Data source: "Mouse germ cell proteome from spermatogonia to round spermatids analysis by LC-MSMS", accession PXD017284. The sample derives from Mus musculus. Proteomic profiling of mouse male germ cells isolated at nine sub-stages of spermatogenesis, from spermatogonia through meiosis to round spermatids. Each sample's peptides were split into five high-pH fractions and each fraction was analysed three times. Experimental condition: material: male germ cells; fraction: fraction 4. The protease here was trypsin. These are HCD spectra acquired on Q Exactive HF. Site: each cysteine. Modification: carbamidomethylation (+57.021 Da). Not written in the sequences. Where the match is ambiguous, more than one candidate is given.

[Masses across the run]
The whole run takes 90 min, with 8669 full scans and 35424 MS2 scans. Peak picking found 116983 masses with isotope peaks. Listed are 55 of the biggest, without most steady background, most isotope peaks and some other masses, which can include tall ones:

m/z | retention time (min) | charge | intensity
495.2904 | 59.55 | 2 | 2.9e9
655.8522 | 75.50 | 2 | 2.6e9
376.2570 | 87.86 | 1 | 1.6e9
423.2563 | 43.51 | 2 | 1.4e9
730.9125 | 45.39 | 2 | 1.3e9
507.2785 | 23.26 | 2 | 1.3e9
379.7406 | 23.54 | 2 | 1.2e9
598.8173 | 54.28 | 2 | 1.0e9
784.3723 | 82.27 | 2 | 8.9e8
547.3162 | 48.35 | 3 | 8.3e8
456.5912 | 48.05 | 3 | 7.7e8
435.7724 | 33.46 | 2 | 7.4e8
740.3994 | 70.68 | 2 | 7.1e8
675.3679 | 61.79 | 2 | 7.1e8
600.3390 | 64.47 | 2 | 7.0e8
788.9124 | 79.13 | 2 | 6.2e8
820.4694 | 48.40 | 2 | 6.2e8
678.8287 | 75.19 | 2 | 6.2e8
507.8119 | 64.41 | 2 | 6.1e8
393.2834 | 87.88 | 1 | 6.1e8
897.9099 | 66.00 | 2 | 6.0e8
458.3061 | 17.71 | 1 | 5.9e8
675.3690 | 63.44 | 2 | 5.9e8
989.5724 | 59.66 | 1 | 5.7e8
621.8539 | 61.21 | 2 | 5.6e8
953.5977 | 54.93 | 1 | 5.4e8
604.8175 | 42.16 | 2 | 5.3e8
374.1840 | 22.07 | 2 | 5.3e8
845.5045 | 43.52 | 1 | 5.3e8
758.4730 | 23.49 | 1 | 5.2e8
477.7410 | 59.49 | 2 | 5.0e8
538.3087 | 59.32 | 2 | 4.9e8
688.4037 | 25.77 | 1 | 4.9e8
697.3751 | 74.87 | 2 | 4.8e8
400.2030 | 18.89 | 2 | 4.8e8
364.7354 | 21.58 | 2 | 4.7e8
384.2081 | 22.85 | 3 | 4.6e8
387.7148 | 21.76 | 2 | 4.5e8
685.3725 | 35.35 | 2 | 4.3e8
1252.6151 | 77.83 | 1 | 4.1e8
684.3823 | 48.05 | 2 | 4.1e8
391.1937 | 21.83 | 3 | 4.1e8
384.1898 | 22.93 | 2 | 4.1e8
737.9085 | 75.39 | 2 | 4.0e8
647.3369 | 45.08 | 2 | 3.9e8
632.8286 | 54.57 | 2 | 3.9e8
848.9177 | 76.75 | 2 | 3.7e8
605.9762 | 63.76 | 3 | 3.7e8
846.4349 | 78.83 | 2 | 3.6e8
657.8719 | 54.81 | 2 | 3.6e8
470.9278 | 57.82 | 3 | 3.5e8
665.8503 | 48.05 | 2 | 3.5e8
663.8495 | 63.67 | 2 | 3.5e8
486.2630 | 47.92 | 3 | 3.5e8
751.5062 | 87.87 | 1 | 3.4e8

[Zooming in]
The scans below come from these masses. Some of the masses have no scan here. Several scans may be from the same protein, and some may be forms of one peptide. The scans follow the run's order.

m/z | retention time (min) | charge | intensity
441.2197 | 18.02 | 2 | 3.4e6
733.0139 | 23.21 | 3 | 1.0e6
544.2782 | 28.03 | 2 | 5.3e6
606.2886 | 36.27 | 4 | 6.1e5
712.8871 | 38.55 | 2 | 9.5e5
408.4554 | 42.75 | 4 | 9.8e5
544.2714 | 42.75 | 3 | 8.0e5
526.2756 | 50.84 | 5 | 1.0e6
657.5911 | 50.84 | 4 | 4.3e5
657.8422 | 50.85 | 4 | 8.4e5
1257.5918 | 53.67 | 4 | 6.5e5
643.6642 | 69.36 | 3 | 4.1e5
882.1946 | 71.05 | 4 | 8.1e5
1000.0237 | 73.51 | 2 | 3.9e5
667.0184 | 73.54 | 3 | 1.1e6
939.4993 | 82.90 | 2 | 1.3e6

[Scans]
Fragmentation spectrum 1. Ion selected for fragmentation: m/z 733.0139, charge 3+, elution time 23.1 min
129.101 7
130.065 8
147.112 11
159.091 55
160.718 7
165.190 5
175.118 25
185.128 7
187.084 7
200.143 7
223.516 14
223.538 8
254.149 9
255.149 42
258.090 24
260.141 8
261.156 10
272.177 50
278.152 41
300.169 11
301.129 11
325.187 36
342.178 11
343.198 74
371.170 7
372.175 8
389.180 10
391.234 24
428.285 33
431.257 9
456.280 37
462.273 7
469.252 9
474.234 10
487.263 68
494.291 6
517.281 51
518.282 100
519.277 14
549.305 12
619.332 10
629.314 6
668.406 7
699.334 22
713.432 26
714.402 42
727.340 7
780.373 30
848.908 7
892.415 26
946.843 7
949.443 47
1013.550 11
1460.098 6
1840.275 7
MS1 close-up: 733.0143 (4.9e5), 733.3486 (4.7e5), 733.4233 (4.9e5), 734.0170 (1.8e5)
Candidate: WLNSHSGRPSTTSSPDQPSR (90%)
Source protein: Phosphatidylinositol-3,5-bisphosphate 3-phosphatase MTMR3 (Mtmr3, Q8K296)
Ion assignments:
175.118: y1+
487.263: y4+
699.334: y6+
780.373: y15++
848.908: y16++
892.415: y17++
949.443: y18++
300.169: b2+
342.178: y3-NH3+
469.252: y4-H2O+
272.177: a2+
727.340: precursor-NH3+++
159.091: immonium W

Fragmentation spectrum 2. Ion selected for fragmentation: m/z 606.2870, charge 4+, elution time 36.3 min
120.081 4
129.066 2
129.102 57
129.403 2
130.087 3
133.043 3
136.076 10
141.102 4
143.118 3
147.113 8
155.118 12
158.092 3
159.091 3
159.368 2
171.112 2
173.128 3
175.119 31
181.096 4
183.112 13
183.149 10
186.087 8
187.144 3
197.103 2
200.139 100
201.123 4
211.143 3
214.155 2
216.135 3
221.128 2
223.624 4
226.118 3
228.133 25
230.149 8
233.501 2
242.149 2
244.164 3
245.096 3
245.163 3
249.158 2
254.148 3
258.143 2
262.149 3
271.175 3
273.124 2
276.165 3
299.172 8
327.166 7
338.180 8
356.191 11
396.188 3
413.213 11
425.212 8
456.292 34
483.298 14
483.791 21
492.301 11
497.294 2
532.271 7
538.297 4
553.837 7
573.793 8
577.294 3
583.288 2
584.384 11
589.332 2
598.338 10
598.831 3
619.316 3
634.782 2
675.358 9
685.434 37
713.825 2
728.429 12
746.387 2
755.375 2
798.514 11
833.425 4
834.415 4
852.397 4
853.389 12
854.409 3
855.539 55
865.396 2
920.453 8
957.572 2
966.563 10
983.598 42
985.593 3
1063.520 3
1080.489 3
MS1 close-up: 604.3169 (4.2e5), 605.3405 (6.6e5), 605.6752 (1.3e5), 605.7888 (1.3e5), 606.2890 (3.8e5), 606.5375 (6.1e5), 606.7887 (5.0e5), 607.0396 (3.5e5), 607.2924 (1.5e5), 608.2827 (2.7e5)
Candidate: SKDSLSHQLSATSCSSAHLYSR (90%)
Source protein: Phosphatidylinositol-3,5-bisphosphate 3-phosphatase MTMR3 (Mtmr3, Q8K296)
Ion assignments:
175.119: y1+
262.149: y2+
425.212: y3+
538.297: y4+
675.358: y5+
338.180: y5++
746.387: y6+
833.425: y7+
920.453: y8+
1080.489: y9+
634.782: y11++
713.825: y13++
216.135: b2+
755.375: b7+
158.092: y1-NH3+
619.316: b12-H2O++
865.396: b17-H2O++
133.043: immonium C(cam)
136.076: immonium Y

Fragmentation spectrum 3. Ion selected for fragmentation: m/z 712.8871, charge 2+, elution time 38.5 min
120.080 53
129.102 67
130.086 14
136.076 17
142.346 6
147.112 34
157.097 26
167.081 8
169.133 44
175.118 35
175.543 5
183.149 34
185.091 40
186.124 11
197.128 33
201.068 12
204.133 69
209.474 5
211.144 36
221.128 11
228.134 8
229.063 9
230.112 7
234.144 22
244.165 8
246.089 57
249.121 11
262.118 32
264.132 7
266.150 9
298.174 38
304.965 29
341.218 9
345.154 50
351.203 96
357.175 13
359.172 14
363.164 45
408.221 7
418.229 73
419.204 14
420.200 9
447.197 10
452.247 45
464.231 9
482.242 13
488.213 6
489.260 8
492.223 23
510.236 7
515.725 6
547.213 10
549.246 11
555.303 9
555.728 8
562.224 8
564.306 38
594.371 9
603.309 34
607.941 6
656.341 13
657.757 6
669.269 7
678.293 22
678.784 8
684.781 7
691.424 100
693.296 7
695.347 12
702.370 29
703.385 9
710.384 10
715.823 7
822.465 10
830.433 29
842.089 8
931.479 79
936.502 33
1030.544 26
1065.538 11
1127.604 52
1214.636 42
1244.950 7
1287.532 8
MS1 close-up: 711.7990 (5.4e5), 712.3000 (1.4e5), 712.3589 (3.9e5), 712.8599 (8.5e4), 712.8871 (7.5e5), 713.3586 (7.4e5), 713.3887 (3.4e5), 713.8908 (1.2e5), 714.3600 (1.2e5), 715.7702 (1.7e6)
Candidate: LPSPVTQVNAPSSK (99%)
Source protein: MRN complex-interacting protein (Mrnip, Q9D1F5)
Ion assignments:
147.112: y1+
234.144: y2+
418.229: y4+
489.260: y5+
603.309: y6+
702.370: y7+
830.433: y8+
931.479: y9+
1030.544: y10+
1127.604: y11+
564.306: y11++
1214.636: y12+
656.341: y13++
211.144: b2+
298.174: b3+
822.465: b8+
936.502: b9+
129.102: y1-H2O+
130.086: y1-NH3+
555.303: y11-H2O++
183.149: a2+

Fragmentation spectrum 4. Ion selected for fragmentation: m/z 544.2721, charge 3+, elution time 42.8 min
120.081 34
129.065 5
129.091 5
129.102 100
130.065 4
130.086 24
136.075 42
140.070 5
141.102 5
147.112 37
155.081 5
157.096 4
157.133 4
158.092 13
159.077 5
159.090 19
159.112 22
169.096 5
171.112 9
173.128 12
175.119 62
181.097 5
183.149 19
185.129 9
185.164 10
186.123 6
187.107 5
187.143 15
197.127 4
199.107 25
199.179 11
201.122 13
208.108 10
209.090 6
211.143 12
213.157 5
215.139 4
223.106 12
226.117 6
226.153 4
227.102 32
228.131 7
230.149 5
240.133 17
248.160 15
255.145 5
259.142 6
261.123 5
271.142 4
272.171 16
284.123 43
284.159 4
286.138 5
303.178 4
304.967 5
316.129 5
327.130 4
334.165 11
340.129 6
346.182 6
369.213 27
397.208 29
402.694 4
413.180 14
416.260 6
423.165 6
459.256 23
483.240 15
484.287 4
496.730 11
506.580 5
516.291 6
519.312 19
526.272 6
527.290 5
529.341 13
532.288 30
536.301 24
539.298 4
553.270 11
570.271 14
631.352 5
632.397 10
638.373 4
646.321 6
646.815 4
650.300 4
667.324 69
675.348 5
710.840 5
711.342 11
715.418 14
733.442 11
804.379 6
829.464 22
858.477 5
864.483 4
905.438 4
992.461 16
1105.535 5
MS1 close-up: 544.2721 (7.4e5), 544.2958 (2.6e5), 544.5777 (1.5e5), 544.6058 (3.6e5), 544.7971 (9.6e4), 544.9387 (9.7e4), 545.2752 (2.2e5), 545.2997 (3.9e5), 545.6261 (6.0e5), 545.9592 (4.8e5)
Candidate: LPEWLSTHPSHGNR (99%)
Source protein: Metalloendopeptidase OMA1, mitochondrial (Oma1, Q9D8H7)
Ion assignments:
175.119: y1+
346.182: y3+
483.240: y4+
570.271: y5+
667.324: y6+
334.165: y6++
804.379: y7+
402.694: y7++
905.438: y8+
992.461: y9+
496.730: y9++
1105.535: y10+
553.270: y10++
646.321: y11++
710.840: y12++
506.580: y13+++
211.143: b2+
526.272: b4+
158.092: y1-NH3+
650.300: y6-NH3+
183.149: a2+
413.180: PEW internal
159.090: immonium W

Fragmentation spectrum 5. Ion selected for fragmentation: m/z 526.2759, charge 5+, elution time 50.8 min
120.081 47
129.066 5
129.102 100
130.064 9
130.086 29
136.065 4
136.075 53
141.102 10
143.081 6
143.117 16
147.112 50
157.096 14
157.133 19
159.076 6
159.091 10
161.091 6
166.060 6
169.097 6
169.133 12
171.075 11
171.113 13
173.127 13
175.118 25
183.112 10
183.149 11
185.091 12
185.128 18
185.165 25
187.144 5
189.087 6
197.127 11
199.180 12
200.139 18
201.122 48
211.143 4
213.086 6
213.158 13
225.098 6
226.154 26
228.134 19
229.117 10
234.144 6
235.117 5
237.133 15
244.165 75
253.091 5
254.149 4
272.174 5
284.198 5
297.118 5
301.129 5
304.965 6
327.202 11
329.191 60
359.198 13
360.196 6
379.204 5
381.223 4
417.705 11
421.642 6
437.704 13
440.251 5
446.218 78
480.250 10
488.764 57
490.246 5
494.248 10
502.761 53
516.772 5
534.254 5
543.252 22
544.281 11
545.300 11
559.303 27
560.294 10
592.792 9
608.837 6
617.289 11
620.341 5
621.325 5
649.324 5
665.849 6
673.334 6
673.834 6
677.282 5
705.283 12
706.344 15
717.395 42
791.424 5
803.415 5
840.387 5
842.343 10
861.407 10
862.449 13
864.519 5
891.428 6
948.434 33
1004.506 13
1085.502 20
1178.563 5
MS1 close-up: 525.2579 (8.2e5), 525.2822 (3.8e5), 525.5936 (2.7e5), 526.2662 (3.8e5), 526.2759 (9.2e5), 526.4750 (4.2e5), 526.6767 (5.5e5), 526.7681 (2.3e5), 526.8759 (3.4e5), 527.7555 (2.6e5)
Candidate: KPSPATHDGIIVNIVHSTSEYHPK (99%)
Source protein: TBC1 domain family member 31 (Tbc1d31, Q6NXY1)
Ion assignments:
147.112: y1+
244.165: y2+
381.223: y3+
544.281: y4+
673.334: y5+
861.407: y7+
948.434: y8+
1085.502: y9+
543.252: y9++
592.792: y10++
649.324: y11++
706.344: y12++
226.154: b2+
157.096: b3++
360.196: b7++
417.705: b8++
891.428: b9+
446.218: b9++
1004.506: b10+
502.761: b10++
559.303: b11++
608.837: b12++
665.849: b13++
129.102: y1-H2O+
130.086: y1-NH3+
534.254: y9-H2O++
803.415: y14-H2O++
437.704: b9-NH3++
494.248: b10-NH3++
284.198: GII internal
327.202: IVN internal
136.075: immonium Y

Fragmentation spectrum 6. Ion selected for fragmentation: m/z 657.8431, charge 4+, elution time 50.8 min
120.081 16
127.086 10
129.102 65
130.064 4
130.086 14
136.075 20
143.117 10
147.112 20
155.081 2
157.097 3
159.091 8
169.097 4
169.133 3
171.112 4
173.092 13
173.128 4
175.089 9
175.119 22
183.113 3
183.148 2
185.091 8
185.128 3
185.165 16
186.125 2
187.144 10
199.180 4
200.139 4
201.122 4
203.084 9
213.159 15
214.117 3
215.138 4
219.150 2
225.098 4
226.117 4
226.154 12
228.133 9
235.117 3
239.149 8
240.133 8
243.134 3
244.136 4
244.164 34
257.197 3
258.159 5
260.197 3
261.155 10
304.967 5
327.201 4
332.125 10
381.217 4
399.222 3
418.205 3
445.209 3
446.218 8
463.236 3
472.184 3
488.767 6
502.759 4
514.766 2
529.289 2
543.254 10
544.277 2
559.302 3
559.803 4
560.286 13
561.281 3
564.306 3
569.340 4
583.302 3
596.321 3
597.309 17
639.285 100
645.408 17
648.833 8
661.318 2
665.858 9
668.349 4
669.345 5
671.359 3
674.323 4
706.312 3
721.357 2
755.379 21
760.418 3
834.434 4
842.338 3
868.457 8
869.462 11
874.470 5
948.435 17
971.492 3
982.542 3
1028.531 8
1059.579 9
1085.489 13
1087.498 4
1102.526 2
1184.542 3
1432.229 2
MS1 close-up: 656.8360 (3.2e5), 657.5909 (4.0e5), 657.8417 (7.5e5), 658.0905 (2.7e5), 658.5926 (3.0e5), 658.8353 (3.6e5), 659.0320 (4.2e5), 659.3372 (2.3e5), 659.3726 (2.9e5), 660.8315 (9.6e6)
Candidate: KPSPATHDGIIVNIVHSTSEYHPK via the M+1 peak (90%)
Source protein: TBC1 domain family member 31 (Tbc1d31, Q6NXY1)
Ion assignments:
147.112: y1+
244.164: y2+
948.435: y8+
1085.489: y9+
543.254: y9++
226.154: b2+
157.097: b3++
446.218: b9++
502.759: b10++
559.302: b11++
665.858: b13++
129.102: y1-H2O+
130.086: y1-NH3+
564.306: b6-H2O+
327.201: IVN internal
399.222: DGII internal
136.075: immonium Y
559.803: b11++ isotope

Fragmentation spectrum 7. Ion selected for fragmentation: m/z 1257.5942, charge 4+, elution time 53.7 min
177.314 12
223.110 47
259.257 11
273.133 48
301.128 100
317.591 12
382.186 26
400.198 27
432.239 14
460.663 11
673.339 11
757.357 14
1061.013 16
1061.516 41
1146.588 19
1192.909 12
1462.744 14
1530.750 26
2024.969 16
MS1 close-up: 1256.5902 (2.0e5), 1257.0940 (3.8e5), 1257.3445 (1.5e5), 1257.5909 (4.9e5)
Candidate: none found

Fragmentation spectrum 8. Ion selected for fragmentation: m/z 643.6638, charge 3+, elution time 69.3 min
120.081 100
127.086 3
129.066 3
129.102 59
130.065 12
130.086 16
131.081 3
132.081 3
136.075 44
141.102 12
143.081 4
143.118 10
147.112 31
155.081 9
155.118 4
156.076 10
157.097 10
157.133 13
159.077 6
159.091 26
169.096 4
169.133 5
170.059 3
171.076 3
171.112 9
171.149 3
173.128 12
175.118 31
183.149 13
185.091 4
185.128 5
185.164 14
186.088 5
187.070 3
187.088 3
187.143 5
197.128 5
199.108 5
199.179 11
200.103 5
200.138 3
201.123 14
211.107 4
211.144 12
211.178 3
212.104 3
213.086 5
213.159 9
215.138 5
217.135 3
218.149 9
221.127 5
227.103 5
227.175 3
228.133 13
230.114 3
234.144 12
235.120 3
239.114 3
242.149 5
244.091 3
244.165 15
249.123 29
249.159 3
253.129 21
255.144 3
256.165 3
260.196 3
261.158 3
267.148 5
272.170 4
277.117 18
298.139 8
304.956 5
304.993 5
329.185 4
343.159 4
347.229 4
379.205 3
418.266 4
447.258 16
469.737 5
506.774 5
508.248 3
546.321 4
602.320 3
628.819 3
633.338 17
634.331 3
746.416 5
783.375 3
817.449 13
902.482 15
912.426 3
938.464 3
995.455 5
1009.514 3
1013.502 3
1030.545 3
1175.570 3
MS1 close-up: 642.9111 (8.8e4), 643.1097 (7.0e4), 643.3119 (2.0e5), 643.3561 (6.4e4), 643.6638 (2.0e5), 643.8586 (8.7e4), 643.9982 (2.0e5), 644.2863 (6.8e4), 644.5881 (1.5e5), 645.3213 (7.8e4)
Candidate: IQHEFQETVALWTQAK (99%)
Source protein: Ectopic P granules protein 5 homolog (Epg5, Q80TA9)
Ion assignments:
147.112: y1+
218.149: y2+
447.258: y4+
633.338: y5+
746.416: y6+
817.449: y7+
242.149: b2+
379.205: b3+
508.248: b4+
783.375: b6+
912.426: b7+
129.102: y1-H2O+
130.086: y1-NH3+
200.138: y2-H2O+
201.123: y2-NH3+
329.185: y3-NH3+
995.455: b8-H2O+
120.081: immonium F
159.091: immonium W
Another precursor seems to contribute: GVVQDLQQAISK (2+, m/z 643.36): b2+ 157.097, y2+ 234.144, b3+ 256.165, y3+ 347.229, y4+ 418.266, y5+ 546.321, y9+ 1030.545

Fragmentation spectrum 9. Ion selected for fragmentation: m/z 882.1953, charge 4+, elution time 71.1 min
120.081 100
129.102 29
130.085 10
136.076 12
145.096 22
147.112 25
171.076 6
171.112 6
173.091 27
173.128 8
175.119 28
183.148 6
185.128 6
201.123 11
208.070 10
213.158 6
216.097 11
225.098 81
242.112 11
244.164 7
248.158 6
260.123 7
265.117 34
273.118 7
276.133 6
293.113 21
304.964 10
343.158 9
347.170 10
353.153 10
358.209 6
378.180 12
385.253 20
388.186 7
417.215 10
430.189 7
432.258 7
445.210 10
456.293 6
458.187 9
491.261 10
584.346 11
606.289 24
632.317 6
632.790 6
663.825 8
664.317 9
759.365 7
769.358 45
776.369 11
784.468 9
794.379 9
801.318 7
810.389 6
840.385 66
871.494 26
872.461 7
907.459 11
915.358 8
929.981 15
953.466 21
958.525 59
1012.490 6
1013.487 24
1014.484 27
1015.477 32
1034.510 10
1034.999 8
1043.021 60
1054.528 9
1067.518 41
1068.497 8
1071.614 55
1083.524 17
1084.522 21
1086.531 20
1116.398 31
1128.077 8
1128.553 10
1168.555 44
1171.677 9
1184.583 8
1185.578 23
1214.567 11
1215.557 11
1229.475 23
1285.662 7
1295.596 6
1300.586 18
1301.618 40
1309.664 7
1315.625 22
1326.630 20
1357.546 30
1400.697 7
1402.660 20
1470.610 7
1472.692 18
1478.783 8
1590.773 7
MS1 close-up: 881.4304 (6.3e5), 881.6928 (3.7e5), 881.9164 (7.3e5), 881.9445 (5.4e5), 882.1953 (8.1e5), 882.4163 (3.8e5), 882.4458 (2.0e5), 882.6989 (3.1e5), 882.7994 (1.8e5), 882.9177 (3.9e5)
Candidate: SHQGPSLSLFSQGIPEHQDGHNVLSSSLQAPLR via the M+2 peak (99%)
Source protein: Phosphatidylinositol-3,5-bisphosphate 3-phosphatase MTMR3 (Mtmr3, Q8K296)
Ion assignments:
175.119: y1+
385.253: y3+
456.293: y4+
584.346: y5+
784.468: y7+
871.494: y8+
958.525: y9+
1071.614: y10+
1478.783: y14+
929.981: y17++
1043.021: y19++
1128.077: y21++
225.098: b2+
353.153: b3+
794.379: b8+
907.459: b9+
1054.528: b10+
1326.630: b13+
663.825: b13++
1034.510: y19-NH3++
1400.697: y26-NH3++
776.369: b8-H2O+
1014.484: b19-H2O++
1168.555: b22-H2O++
242.112: GPS internal
273.118: SQG internal
120.081: immonium F

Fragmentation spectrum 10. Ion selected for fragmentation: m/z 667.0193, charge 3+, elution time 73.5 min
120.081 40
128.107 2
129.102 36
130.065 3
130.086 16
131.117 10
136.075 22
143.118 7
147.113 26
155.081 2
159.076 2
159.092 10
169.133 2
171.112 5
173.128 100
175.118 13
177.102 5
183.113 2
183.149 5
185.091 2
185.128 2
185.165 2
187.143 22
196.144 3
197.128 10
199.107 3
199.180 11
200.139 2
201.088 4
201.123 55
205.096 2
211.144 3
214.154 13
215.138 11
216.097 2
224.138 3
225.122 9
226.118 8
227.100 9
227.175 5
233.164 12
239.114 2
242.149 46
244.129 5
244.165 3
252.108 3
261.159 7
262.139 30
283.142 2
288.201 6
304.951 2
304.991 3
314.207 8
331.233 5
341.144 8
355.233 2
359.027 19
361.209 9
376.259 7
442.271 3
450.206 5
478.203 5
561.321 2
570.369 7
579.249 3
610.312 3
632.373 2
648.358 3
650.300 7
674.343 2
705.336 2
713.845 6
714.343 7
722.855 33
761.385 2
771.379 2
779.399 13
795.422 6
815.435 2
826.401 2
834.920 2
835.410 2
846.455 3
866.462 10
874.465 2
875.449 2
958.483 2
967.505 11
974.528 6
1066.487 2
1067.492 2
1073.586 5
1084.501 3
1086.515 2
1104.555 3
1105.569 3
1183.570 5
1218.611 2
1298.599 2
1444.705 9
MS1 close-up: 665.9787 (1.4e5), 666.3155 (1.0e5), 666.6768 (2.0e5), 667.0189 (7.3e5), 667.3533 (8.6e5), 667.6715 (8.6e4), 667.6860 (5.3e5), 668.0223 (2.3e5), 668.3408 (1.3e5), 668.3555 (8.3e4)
Candidate: SLLQLPENHTAFSSLVDK (99%)
Source protein: TBC1 domain family member 31 (Tbc1d31, Q6NXY1)
Ion assignments:
147.113: y1+
262.139: y2+
361.209: y3+
561.321: y5+
648.358: y6+
795.422: y7+
866.462: y8+
967.505: y9+
1104.555: y10+
1218.611: y11+
1444.705: y13+
722.855: y13++
779.399: y14++
201.123: b2+
314.207: b3+
442.271: b4+
129.102: y1-H2O+
130.086: y1-NH3+
244.129: y2-H2O+
713.845: y13-H2O++
714.343: y13-NH3++
834.920: y15-NH3++
183.113: b2-H2O+
173.128: a2+
183.149: LP-CO internal
199.107: PE-CO internal
199.180: LL-CO internal
211.144: LP internal
214.154: LQ-CO internal
227.100: PE internal
227.175: LL internal
239.114: HT internal
242.149: LQ internal
252.108: NH internal
341.144: PEN internal
355.233: LLQ internal
478.203: PENH internal
579.249: PENHT internal
120.081: immonium F

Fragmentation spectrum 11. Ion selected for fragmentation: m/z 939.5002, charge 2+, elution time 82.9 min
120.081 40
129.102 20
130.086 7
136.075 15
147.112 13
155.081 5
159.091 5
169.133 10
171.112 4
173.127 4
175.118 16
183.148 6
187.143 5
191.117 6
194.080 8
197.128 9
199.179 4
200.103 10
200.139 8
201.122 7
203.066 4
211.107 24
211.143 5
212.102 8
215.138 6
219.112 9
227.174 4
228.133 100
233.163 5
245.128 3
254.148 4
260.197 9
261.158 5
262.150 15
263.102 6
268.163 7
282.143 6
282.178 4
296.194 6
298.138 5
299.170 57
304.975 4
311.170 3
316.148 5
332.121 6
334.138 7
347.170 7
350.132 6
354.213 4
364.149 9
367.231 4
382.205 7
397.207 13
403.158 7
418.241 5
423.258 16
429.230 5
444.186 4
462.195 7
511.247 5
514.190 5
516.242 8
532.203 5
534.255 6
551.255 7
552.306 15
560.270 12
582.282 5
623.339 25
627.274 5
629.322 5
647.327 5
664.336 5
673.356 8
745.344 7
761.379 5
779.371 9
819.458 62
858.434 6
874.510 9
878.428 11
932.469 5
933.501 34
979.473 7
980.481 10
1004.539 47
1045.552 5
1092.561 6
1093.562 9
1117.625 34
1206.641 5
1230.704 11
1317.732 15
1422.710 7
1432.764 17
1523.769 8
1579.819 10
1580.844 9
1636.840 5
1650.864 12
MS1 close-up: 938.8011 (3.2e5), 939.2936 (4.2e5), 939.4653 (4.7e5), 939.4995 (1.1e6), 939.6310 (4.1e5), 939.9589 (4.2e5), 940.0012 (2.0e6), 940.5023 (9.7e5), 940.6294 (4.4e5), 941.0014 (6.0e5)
Candidate: VQAFDSLLANPVAEYLK (99%)
Source protein: Adenylyl cyclase-associated protein 1 (Cap1, P40124)
Ion assignments:
147.112: y1+
260.197: y2+
423.258: y3+
552.306: y4+
623.339: y5+
819.458: y7+
933.501: y8+
1004.539: y9+
1117.625: y10+
1230.704: y11+
1317.732: y12+
1432.764: y13+
1579.819: y14+
1650.864: y15+
228.133: b2+
299.170: b3+
761.379: b7+
129.102: y1-H2O+
130.086: y1-NH3+
211.107: b2-NH3+
282.143: b3-NH3+
200.139: a2+
169.133: PV-CO internal
171.112: VA internal
173.127: SL-CO internal
191.117: AF-CO internal
197.128: PV internal
199.179: LL-CO internal
200.103: QA internal
201.122: SL internal
203.066: DS internal
212.102: NP internal
219.112: AF internal
227.174: LL internal
263.102: FD internal
268.163: PVA internal
298.138: DSL-H2O internal
311.170: NPV internal
316.148: DSL internal
332.121: FDS-H2O internal
334.138: AFD internal
347.170: QAF internal
350.132: FDS internal
364.149: AEY internal
382.205: ANPV internal
397.207: PVAE internal
429.230: DSLL internal
462.195: QAFD internal
560.270: PVAEY internal
673.356: PVAEYL internal
120.081: immonium F
136.075: immonium Y

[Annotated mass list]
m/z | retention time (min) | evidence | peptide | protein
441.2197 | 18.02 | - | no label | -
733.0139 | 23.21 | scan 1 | WLNSHSGRPSTTSSPDQPSR | Mtmr3
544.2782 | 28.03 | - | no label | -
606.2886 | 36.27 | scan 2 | SKDSLSHQLSATSCSSAHLYSR | Mtmr3
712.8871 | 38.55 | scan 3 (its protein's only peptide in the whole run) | LPSPVTQVNAPSSK | Mrnip (rests on one peptide)
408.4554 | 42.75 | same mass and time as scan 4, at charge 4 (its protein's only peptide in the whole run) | LPEWLSTHPSHGNR | Oma1 (rests on one peptide)
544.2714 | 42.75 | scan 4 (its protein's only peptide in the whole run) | LPEWLSTHPSHGNR | Oma1 (rests on one peptide)
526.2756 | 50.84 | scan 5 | KPSPATHDGIIVNIVHSTSEYHPK | Tbc1d31
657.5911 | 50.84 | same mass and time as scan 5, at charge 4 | KPSPATHDGIIVNIVHSTSEYHPK | Tbc1d31
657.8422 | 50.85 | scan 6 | KPSPATHDGIIVNIVHSTSEYHPK via the M+1 peak | Tbc1d31
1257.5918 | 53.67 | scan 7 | no label | -
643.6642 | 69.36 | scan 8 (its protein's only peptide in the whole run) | IQHEFQETVALWTQAK | Epg5 (rests on one peptide)
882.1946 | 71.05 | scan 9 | SHQGPSLSLFSQGIPEHQDGHNVLSSSLQAPLR via the M+2 peak | Mtmr3
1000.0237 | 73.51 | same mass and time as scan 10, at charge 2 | SLLQLPENHTAFSSLVDK | Tbc1d31
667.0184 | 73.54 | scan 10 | SLLQLPENHTAFSSLVDK | Tbc1d31
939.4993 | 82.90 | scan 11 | VQAFDSLLANPVAEYLK | Cap1

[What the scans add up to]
- Scans 1, 2 and 9: 3 peptides of Phosphatidylinositol-3,5-bisphosphate 3-phosphatase MTMR3 (Mtmr3, Q8K296). These scans cover residues 750-782, 964-985 and 991-1010 of its 1196 residues.
- Scans 5, 6 and 10: 2 peptides of TBC1 domain family member 31 (Tbc1d31, Q6NXY1). These scans cover residues 18-41 and 436-453 of its 996 residues.